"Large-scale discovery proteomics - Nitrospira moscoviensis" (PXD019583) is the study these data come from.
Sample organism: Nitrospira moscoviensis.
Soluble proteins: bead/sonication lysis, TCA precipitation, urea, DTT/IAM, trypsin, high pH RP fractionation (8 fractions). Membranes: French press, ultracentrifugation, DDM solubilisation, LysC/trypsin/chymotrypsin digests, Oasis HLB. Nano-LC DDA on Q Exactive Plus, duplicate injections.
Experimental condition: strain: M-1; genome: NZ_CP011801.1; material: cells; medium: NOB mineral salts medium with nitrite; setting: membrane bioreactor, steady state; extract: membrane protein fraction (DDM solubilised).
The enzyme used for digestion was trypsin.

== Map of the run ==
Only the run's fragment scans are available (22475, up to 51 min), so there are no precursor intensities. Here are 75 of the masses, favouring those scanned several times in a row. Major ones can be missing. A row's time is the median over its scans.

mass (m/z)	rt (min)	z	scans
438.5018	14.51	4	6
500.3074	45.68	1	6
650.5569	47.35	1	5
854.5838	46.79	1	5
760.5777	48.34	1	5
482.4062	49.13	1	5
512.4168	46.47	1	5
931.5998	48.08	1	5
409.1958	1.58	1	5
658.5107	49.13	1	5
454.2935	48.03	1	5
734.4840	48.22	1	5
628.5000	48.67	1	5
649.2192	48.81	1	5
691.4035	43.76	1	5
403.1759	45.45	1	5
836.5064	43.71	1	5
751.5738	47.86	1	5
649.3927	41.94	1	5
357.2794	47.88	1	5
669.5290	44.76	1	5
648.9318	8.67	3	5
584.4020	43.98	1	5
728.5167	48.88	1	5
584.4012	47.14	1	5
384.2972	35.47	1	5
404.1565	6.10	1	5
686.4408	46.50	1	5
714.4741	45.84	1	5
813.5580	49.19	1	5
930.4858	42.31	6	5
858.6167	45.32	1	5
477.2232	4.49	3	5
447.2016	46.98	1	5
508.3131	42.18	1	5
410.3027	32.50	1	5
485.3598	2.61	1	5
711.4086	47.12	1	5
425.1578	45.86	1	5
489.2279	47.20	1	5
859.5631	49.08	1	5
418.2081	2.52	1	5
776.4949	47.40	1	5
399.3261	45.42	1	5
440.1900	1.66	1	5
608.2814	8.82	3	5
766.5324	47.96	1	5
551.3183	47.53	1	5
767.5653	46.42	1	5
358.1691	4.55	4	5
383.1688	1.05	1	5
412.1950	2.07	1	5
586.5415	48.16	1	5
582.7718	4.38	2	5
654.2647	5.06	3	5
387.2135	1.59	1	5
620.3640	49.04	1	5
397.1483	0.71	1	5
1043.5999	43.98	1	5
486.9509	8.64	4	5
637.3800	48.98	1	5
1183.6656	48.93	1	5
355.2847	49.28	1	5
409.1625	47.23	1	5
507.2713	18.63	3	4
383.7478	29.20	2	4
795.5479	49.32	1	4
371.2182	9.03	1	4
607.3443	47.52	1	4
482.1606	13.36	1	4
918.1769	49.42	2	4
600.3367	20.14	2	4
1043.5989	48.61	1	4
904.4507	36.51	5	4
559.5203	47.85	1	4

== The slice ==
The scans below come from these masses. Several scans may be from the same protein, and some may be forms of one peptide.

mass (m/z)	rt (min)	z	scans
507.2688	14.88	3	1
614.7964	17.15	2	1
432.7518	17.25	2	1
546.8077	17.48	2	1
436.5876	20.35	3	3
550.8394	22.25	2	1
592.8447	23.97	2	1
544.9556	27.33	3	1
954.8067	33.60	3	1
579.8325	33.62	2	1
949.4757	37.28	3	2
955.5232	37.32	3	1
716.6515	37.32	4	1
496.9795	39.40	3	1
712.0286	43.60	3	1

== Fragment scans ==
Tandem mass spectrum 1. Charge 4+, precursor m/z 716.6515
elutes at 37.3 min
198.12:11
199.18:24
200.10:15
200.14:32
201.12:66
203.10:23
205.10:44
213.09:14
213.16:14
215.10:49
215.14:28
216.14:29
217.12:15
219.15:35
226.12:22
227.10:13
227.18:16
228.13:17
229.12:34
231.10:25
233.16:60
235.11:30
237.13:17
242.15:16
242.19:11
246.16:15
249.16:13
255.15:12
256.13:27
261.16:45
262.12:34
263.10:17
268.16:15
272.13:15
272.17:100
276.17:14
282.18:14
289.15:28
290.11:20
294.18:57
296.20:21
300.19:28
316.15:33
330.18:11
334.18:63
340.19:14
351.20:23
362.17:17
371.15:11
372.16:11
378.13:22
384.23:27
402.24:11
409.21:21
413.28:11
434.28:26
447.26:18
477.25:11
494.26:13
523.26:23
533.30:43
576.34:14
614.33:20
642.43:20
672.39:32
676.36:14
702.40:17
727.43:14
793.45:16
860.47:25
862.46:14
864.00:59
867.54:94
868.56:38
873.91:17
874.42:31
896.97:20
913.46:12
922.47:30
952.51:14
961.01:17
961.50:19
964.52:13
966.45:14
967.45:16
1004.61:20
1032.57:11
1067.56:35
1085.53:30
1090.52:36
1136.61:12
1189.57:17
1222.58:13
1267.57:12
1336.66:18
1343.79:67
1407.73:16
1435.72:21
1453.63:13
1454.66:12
Fragment matches: [(334.18, "b3"), (434.28, "y8^2"), (447.26, "b4"), (576.34, "y16^3"), (642.43, "y6"), (672.39, "y12^2"), (864.00, "y16^2"), (867.54, "y8"), (1004.61, "y9"), (1343.79, "y12")]
Possible peptides:
* SVFLLSIDFDPASKPELHPQAVAILR, 90%
Probably mixed in: GFGFIRLDSGEDVFVHYSALQGDGFK [z=4] - b2 205.10, b3 262.12, y2 294.18, y3 351.20, y5 523.26, y9 922.47, y10 1085.53

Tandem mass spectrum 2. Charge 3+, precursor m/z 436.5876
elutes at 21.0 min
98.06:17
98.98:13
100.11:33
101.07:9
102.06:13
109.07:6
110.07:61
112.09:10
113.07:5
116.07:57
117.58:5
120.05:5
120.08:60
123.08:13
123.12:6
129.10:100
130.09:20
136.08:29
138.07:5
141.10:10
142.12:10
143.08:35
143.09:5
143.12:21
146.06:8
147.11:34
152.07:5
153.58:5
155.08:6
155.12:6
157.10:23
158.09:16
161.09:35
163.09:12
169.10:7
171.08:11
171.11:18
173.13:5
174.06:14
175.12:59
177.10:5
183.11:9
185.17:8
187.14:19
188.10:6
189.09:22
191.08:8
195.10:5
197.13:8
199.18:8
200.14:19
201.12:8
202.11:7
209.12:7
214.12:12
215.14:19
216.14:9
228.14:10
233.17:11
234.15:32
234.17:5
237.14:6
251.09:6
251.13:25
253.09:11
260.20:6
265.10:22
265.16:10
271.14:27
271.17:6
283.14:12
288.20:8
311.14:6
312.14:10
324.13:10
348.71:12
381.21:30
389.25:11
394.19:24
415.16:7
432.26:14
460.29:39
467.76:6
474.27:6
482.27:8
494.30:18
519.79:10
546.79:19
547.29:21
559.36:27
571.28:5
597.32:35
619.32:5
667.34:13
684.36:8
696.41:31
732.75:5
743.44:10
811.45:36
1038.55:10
Fragment matches: [(110.07, "imm H"), (112.09, "imm R-17"), (143.12, "a2"), (158.09, "y1-17"), (171.11, "b2"), (175.12, "y1"), (271.14, "int. GVN"), (288.20, "y2"), (348.71, "y6^2"), (389.25, "y3"), (460.29, "y4"), (519.79, "y9^2"), (559.36, "y5"), (696.41, "y6"), (811.45, "y7")]
Possible peptides:
* LGVNIDHVATLR, 99%

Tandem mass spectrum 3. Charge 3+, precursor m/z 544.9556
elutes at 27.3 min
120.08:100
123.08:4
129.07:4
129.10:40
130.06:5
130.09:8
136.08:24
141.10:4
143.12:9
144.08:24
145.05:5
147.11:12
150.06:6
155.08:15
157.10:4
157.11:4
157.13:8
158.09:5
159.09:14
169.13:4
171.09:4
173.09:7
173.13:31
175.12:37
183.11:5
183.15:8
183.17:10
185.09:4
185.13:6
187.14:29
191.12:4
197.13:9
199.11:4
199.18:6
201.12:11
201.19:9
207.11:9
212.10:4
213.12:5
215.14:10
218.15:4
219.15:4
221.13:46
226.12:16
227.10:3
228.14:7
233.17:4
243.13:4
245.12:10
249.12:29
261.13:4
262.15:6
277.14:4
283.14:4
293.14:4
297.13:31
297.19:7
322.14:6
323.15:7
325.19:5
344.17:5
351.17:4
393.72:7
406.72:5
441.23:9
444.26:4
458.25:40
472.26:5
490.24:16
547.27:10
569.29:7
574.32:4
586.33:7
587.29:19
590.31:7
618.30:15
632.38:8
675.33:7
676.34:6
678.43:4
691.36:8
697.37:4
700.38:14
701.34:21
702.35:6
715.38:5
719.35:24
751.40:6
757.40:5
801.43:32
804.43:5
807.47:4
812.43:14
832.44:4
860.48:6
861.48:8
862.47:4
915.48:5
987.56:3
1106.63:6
Fragment matches: [(120.08, "imm F"), (144.08, "b2-17^2"), (157.11, "y1-18"), (158.09, "y1-17"), (159.09, "imm W"), (175.12, "y1"), (344.17, "y2-17"), (351.17, "b7-18^2"), (441.23, "y3-17"), (458.25, "y3"), (490.24, "b4"), (547.27, "b5"), (569.29, "y4-18"), (587.29, "y4"), (590.31, "a6"), (618.30, "b6"), (691.36, "a7"), (700.38, "y5"), (701.34, "b7-18"), (719.35, "b7"), (801.43, "y6"), (832.44, "b8"), (915.48, "b9-18")]
Possible peptides:
* RFADGATITIEPWR, 99%

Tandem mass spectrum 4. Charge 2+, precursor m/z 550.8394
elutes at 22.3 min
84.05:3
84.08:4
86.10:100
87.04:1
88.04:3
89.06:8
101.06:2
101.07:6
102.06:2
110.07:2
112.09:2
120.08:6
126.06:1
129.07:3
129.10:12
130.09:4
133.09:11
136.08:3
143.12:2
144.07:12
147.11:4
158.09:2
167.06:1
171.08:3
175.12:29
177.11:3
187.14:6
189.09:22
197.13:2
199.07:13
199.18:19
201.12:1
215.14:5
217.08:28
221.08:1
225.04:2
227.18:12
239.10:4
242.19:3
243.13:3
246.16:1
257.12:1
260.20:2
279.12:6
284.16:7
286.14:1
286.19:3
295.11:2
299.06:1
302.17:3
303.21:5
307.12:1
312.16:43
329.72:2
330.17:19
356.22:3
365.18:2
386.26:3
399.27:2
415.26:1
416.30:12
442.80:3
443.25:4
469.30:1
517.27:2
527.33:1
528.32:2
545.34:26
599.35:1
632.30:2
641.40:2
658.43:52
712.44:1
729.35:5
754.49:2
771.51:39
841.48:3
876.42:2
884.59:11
Fragment matches: [(84.05, "imm E-18"), (84.08, "imm K-17"), (86.10, "imm L/I"), (102.06, "imm E"), (112.09, "imm R-17"), (158.09, "y1-17"), (175.12, "y1"), (189.09, "int. SE-28"), (199.07, "int. SE-18"), (199.18, "int. LI-28"), (201.12, "b2"), (215.14, "int. EL-28"), (217.08, "int. SE"), (227.18, "int. LI"), (242.19, "int. KL"), (243.13, "int. EL"), (302.17, "a3"), (312.16, "b3-18"), (329.72, "y5^2"), (330.17, "b3"), (386.26, "y6^2"), (415.26, "a4"), (443.25, "b4"), (641.40, "y5-17"), (658.43, "y5"), (754.49, "y6-17"), (771.51, "y6")]
Possible peptides:
* LSELEKLIR, 75%
* LSELELKIR, 5%
Two adjacent residues could be the other way round.

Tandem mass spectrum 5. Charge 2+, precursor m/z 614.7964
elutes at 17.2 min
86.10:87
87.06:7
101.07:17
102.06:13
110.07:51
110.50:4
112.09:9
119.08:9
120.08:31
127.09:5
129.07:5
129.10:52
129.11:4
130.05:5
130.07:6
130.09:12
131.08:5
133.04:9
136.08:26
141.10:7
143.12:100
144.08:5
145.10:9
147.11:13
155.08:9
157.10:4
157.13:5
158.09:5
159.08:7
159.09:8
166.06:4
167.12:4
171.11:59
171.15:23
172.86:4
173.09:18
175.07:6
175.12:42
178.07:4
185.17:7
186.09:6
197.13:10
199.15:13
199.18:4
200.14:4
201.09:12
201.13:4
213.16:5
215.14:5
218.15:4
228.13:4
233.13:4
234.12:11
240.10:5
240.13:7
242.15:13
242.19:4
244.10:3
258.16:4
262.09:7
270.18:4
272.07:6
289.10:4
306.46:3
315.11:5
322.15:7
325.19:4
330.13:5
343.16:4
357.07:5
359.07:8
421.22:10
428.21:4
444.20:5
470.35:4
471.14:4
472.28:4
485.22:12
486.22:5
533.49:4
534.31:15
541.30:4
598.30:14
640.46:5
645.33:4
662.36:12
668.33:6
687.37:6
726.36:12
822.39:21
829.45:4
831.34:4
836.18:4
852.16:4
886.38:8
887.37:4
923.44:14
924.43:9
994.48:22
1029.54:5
Fragment matches: [(86.10, "imm L/I"), (101.07, "imm Q"), (112.09, "imm R-17"), (129.11, "imm R"), (133.04, "imm C(cam)"), (136.08, "imm Y"), (143.12, "a2"), (158.09, "y1-17"), (171.11, "b2"), (175.12, "y1"), (242.15, "b3"), (258.16, "y2-64"), (322.15, "y2"), (325.19, "b4-18"), (421.22, "y3-64"), (485.22, "y3"), (534.31, "y4-64"), (598.30, "y4"), (726.36, "y5"), (822.39, "y6-64"), (886.38, "y6"), (923.44, "y7-64"), (994.48, "y8-64")]
Possible peptides:
* GIATC[Carbamidomethyl]QLYM[Oxidation]R, 99%

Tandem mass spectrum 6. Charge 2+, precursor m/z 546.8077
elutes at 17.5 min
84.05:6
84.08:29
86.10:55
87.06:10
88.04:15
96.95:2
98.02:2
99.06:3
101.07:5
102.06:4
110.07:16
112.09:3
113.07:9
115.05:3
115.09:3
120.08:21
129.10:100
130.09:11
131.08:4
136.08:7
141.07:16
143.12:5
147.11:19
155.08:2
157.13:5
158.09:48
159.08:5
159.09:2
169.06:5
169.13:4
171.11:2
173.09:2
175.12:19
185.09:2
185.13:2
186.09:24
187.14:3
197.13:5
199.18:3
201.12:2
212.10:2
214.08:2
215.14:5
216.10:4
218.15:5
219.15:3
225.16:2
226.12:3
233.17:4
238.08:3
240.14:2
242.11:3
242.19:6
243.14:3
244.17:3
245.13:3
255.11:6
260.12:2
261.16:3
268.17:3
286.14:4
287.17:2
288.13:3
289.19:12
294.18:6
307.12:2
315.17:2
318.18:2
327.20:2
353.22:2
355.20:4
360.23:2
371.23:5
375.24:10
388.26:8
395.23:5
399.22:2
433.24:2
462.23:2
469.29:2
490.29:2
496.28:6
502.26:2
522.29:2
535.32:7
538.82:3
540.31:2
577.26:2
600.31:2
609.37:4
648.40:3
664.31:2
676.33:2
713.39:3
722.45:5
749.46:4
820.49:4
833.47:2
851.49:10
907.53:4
Fragment matches: [(84.08, "imm K-17"), (86.10, "imm L/I"), (87.06, "a1"), (120.08, "imm F"), (129.10, "y1-18"), (130.09, "y1-17"), (147.11, "y1"), (158.09, "a2"), (169.06, "b2-17"), (186.09, "b2"), (201.12, "y2-17"), (218.15, "y2"), (242.11, "int. SAT-18"), (245.13, "a3"), (255.11, "b3-18"), (260.12, "int. SAT"), (268.17, "y5^2"), (289.19, "y3"), (318.18, "int. FVA"), (360.23, "int. LFV"), (371.23, "y4-17"), (375.24, "y7^2"), (388.26, "y4"), (433.24, "int. ATLF"), (535.32, "y5"), (648.40, "y6"), (749.46, "y7"), (820.49, "y8"), (907.53, "y9")]
Possible peptides:
* NASATLFVAAK, 99%
Probably mixed in: LKEIITTFK [z=2] - b2 242.19, y2 294.18, y3 395.23, y4 496.28, y5 609.37, y6 722.45, y7 851.49

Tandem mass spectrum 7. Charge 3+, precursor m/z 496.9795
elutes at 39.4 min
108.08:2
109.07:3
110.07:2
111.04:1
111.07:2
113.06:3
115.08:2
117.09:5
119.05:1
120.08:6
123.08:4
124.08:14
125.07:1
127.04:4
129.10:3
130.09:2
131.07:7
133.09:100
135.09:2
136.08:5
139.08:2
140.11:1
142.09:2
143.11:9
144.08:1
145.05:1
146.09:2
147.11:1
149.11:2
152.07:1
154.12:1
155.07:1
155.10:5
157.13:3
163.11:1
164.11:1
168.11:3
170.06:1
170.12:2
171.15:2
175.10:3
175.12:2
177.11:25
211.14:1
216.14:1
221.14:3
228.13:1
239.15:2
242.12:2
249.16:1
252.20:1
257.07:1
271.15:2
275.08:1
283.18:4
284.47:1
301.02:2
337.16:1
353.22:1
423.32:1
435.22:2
Fragment matches: -
Possible peptides: no peptide assigned

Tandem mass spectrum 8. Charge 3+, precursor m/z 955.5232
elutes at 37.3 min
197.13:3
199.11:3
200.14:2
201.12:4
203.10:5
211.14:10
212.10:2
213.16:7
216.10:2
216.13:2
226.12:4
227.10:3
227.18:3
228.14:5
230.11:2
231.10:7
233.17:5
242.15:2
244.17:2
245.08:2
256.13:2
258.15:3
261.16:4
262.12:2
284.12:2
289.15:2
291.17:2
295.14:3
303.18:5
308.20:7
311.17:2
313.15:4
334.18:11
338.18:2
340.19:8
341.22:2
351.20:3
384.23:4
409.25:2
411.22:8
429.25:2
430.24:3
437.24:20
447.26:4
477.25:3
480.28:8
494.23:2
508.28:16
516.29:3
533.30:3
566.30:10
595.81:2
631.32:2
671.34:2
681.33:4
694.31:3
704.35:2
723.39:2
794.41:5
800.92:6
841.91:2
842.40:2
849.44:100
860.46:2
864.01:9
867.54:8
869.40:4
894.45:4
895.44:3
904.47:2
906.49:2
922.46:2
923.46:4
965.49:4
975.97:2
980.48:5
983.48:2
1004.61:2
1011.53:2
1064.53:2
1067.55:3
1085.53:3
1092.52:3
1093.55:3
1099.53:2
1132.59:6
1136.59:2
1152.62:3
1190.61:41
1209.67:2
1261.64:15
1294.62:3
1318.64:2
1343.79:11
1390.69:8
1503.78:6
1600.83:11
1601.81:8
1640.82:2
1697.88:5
Fragment matches: [(334.18, "b3"), (429.25, "b4-18"), (447.26, "b4"), (800.92, "b15-17^2"), (864.01, "y16^2"), (867.54, "y8"), (1004.61, "y9"), (1152.62, "y21^2"), (1343.79, "y12"), (1503.78, "b14-17"), (1600.83, "b15-17")]
Possible peptides:
* SVFLLSIDFDPASKPELHPQAVAILR as its M+1 isotope, 55%

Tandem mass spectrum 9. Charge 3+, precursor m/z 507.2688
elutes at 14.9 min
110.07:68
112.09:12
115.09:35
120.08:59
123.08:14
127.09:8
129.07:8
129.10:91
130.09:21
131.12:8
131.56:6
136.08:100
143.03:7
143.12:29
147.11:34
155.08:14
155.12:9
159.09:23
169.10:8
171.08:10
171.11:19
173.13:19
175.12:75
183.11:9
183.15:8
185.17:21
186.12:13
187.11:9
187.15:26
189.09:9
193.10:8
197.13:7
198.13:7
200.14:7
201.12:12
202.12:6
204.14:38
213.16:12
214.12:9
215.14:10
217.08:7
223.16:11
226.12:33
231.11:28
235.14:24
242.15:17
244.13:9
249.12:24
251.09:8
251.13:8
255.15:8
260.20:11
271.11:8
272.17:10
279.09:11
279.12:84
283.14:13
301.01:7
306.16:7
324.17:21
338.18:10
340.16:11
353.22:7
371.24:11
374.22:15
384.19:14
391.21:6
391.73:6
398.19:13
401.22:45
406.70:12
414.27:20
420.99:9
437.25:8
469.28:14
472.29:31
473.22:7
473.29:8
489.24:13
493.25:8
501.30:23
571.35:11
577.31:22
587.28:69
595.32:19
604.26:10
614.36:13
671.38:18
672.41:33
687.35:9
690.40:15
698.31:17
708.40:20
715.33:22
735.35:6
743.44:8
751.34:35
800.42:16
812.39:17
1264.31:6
Fragment matches: [(110.07, "imm H"), (112.09, "imm R-17"), (169.10, "b2-18"), (175.12, "y1"), (187.11, "b2"), (283.14, "int. PQG"), (306.16, "b3-18"), (324.17, "b3"), (338.18, "int. SHL"), (384.19, "y3-17"), (398.19, "y7-17^2"), (401.22, "y3"), (406.70, "y7^2"), (437.25, "b4"), (577.31, "b6-18"), (587.28, "y5"), (595.32, "b6"), (690.40, "b7-18"), (698.31, "y6-17"), (708.40, "b7"), (715.33, "y6"), (812.39, "y7")]
Possible peptides:
* VSHLASLPQGEPER, 99%

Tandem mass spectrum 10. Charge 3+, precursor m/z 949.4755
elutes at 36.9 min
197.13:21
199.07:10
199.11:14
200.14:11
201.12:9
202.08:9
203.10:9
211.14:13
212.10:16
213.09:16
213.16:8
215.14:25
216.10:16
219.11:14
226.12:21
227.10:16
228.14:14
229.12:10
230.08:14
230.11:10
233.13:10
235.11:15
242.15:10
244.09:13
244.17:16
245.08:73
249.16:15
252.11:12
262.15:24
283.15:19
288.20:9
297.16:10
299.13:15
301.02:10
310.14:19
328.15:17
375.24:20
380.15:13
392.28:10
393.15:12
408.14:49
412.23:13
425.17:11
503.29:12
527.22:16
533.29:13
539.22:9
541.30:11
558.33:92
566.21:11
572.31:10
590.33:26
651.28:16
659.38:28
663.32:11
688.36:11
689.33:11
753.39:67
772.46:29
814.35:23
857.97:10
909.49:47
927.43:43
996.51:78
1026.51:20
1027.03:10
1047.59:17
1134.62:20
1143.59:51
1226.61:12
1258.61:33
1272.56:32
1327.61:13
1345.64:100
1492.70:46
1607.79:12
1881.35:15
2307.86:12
Fragment matches: [(228.14, "int. GLG"), (252.11, "b3"), (299.13, "int. PSN"), (310.14, "int. PTE-18"), (328.15, "int. PTE"), (541.30, "y5-17"), (558.33, "y5"), (651.28, "b7"), (659.38, "y6"), (772.46, "y7"), (814.35, "b8"), (927.43, "b9"), (1026.51, "b10"), (1047.59, "y9"), (1134.62, "y10"), (1272.56, "b12")]
Possible peptides:
* GHGLGNDYIVMDPTELSFQLTPSNIK, 90%

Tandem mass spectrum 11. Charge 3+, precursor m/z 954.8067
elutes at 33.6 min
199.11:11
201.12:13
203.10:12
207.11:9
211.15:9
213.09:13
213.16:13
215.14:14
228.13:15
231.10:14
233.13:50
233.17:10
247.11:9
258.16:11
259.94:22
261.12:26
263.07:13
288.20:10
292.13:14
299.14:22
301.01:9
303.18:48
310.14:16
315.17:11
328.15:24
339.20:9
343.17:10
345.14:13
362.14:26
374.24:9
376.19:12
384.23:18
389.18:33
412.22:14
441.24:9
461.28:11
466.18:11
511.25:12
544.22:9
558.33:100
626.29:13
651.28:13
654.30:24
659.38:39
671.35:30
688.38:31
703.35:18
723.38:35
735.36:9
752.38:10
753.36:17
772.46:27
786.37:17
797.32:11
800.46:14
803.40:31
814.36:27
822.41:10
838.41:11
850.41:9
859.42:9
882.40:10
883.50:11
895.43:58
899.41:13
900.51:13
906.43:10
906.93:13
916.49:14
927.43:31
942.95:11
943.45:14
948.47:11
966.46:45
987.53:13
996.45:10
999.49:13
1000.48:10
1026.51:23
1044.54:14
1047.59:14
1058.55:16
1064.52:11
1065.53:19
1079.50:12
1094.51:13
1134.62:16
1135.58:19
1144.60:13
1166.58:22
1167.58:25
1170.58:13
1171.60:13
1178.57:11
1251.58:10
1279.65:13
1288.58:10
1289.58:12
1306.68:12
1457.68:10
Relative to scan 10, this peptide measures about 15.99 Da heavier. The peaks in common include that scan's b8, b9, b10, y5, y6, y7, y9 and y10. Shifted by that mass: scan 10's b12 to 1288.58.
Fragment matches: [(228.13, "int. GLG"), (299.14, "int. PSN"), (310.14, "int. PTE-18"), (315.17, "int. SNI"), (328.15, "int. PTE"), (362.14, "int. VM[Oxidation]D"), (374.24, "y3"), (412.22, "int. PSNI"), (441.24, "int. PTEL"), (461.28, "y4"), (558.33, "y5"), (651.28, "b7"), (659.38, "y6"), (772.46, "y7"), (797.32, "b8-17"), (814.36, "b8"), (883.50, "y8-17"), (899.41, "b17-18^2"), (900.51, "y8"), (927.43, "b9"), (1026.51, "b10"), (1047.59, "y9"), (1134.62, "y10"), (1288.58, "b12"), (1289.58, "b12 M+1")]
Possible peptides:
* GHGLGNDYIVM[Oxidation]DPTELSFQLTPSNIK, 99%

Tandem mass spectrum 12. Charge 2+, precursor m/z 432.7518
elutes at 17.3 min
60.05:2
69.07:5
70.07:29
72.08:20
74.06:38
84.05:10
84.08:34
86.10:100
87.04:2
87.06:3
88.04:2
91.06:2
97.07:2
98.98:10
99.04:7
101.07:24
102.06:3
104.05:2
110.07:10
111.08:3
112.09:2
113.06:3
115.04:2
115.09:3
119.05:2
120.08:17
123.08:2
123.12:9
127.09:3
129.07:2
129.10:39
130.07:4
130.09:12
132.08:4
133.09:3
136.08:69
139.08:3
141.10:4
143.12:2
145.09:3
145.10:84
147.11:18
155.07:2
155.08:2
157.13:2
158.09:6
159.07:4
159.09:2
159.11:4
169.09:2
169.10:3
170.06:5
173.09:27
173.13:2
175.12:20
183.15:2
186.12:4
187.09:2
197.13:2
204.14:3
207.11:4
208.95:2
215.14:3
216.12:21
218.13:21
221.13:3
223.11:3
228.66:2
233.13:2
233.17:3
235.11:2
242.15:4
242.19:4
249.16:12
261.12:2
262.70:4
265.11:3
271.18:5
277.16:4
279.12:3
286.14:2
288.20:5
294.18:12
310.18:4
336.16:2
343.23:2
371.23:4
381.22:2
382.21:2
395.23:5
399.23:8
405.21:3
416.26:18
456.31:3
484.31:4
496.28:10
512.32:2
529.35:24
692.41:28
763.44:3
Fragment matches: [(74.06, "a1"), (84.05, "imm Q-17"), (86.10, "imm L/I"), (101.07, "imm Q"), (112.09, "imm R-17"), (136.08, "imm Y"), (145.10, "a2"), (155.08, "b2-18"), (158.09, "y1-17"), (173.09, "b2"), (175.12, "y1"), (207.11, "int. AY-28"), (235.11, "int. AY"), (242.15, "int. LQ"), (249.16, "int. YL-28"), (271.18, "y2-17"), (277.16, "int. YL"), (288.20, "y2"), (336.16, "b3"), (405.21, "int. YLQ"), (416.26, "y3"), (512.32, "y4-17"), (529.35, "y4"), (692.41, "y5"), (763.44, "y6")]
Possible peptides:
* TAYLQLR, 99%

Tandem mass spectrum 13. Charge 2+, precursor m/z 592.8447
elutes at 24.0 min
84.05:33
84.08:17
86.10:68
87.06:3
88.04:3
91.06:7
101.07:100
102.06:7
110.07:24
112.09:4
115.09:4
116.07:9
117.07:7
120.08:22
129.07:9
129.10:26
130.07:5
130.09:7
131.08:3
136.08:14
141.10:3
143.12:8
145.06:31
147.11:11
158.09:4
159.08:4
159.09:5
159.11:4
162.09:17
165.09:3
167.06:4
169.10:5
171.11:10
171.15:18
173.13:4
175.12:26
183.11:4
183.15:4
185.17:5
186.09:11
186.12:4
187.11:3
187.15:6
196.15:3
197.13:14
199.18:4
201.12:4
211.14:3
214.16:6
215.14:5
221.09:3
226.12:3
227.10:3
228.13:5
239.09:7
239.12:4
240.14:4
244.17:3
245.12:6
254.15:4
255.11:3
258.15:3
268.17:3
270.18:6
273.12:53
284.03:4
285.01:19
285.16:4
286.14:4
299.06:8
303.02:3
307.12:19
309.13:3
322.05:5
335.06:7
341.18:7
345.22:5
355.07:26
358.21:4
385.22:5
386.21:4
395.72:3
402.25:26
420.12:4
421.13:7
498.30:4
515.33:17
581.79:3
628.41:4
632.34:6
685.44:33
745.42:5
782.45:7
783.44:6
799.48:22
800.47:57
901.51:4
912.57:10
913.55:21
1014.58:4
Fragment matches: [(84.05, "imm Q-17"), (86.10, "imm L/I"), (87.06, "imm N"), (101.07, "imm Q"), (112.09, "imm R-17"), (117.07, "a2"), (145.06, "b2"), (158.09, "y1-17"), (175.12, "y1"), (228.13, "int. IGG"), (245.12, "a3"), (255.11, "b3-18"), (273.12, "b3"), (285.16, "int. ING"), (345.22, "y3"), (358.21, "a4"), (385.22, "y4-17"), (386.21, "b4"), (402.25, "y4"), (498.30, "y5-17"), (515.33, "y5"), (628.41, "y6"), (685.44, "y7"), (782.45, "y8-17"), (783.44, "b8"), (799.48, "y8"), (912.57, "y9")]
Possible peptides:
* SGQINGLIGGLR, 99%

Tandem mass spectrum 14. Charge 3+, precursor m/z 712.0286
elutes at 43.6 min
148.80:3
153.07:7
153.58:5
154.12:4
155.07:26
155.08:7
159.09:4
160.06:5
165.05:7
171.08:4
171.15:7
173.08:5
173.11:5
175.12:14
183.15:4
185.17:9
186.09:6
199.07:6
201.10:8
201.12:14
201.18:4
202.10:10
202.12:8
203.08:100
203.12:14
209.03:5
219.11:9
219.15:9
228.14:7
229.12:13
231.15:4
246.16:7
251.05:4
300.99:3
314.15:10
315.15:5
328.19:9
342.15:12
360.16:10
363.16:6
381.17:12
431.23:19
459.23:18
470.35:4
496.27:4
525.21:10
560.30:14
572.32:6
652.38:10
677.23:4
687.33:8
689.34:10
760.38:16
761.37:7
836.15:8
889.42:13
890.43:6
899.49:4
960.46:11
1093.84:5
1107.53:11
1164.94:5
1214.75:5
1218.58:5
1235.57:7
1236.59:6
Fragment matches: [(159.09, "imm W"), (175.12, "y1"), (246.16, "y2"), (328.19, "int. VLD"), (342.15, "b3-18"), (360.16, "b3"), (431.23, "a4"), (459.23, "b4"), (560.30, "y4"), (572.32, "b5"), (687.33, "b6"), (689.34, "y5"), (760.38, "y6"), (889.42, "y7"), (899.49, "b8"), (960.46, "y8"), (1107.53, "y9"), (1218.58, "y10-17"), (1235.57, "y10")]
Possible peptides:
* [Gln->pyro-Glu]-QTFVLDLVQFAEAEQWAR, 99%

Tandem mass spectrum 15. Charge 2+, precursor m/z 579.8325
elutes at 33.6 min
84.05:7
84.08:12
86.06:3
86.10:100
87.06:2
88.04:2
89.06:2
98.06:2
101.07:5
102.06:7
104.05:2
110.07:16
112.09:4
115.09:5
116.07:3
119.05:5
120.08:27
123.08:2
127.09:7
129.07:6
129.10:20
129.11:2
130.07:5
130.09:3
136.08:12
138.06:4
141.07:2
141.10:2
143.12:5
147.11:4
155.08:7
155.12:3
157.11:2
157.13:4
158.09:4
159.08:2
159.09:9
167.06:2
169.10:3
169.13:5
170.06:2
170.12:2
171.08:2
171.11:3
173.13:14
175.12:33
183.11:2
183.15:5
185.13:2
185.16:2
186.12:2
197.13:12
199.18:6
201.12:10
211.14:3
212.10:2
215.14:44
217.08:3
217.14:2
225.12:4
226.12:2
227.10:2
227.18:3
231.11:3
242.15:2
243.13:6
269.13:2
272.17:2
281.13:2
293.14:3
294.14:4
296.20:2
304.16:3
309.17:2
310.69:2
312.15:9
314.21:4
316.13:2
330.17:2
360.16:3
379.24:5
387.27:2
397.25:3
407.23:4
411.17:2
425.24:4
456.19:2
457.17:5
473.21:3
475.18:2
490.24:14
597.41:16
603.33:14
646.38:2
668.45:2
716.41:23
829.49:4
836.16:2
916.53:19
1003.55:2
Fragment matches: [(84.05, "imm E-18"), (86.10, "imm L/I"), (102.06, "a1"), (112.09, "imm R-17"), (129.11, "imm R"), (157.11, "y1-18"), (158.09, "y1-17"), (159.09, "imm W"), (173.13, "int. IS-28"), (175.12, "y1"), (183.11, "int. IS-18"), (199.18, "int. IL-28"), (201.12, "int. IS"), (215.14, "a2"), (225.12, "b2-18"), (227.18, "int. IL"), (243.13, "b2"), (296.20, "int. ISI-18"), (304.16, "y2"), (312.15, "b3-18"), (314.21, "int. ISI"), (316.13, "int. WE"), (330.17, "b3"), (425.24, "b4-18"), (473.21, "y3-17"), (490.24, "y3"), (603.33, "y4"), (716.41, "y5"), (829.49, "y6"), (916.53, "y7")]
Possible peptides:
* EISILIWER, 99%

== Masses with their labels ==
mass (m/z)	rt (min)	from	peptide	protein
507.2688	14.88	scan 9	VSHLASLPQGEPER	sdhB
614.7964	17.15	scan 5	GIATC[Carbamidomethyl]QLYM[Oxidation]R	sdhB
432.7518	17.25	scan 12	TAYLQLR	Putative Lipoprotein, TraT related (A0A0K2GJR9)
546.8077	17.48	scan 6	NASATLFVAAK	sdhB
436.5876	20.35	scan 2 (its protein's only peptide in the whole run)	LGVNIDHVATLR	pdxJ (rests on one peptide)
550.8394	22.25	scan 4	LSELEKLIR (uncertain)	Biopolymer transport protein ExbD (A0A0K2GJP4), if the peptide is right
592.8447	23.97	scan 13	SGQINGLIGGLR	Uncharacterized protein (A0A0K2GFG2)
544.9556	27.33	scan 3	RFADGATITIEPWR	sdhB
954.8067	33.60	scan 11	GHGLGNDYIVM[Oxidation]DPTELSFQLTPSNIK	dapF
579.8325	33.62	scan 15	EISILIWER	dapF
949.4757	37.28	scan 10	GHGLGNDYIVMDPTELSFQLTPSNIK	dapF
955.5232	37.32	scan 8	SVFLLSIDFDPASKPELHPQAVAILR as its M+1 isotope (uncertain)	Uncharacterized protein (A0A0K2GFG2), if the peptide is right
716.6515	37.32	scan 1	SVFLLSIDFDPASKPELHPQAVAILR	Uncharacterized protein (A0A0K2GFG2)
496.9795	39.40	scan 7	unlabelled	-
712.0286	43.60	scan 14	[Gln->pyro-Glu]-QTFVLDLVQFAEAEQWAR	Uncharacterized protein (A0A0K2GDA6)

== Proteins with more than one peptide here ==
- Scans 1 and 13: 2 peptides of Uncharacterized protein (NITMOv2_3298, A0A0K2GFG2). These scans cover residues 55-80 and 215-226 of its 279 residues. Scan 8 may belong here too.
- Scans 3, 5, 6 and 9: 4 peptides of Succinate dehydrogenase/fumarate reductase, Fe-S protein subunit (sdhB, A0A0K2GJ86). These scans cover residues 80-103 and 171-195 of its 262 residues.
- Scans 10, 11 and 15: 2 peptides of Diaminopimelate epimerase (dapF, A0A0K2G7Y1). These scans cover residues 8-33 and 210-218 of its 289 residues.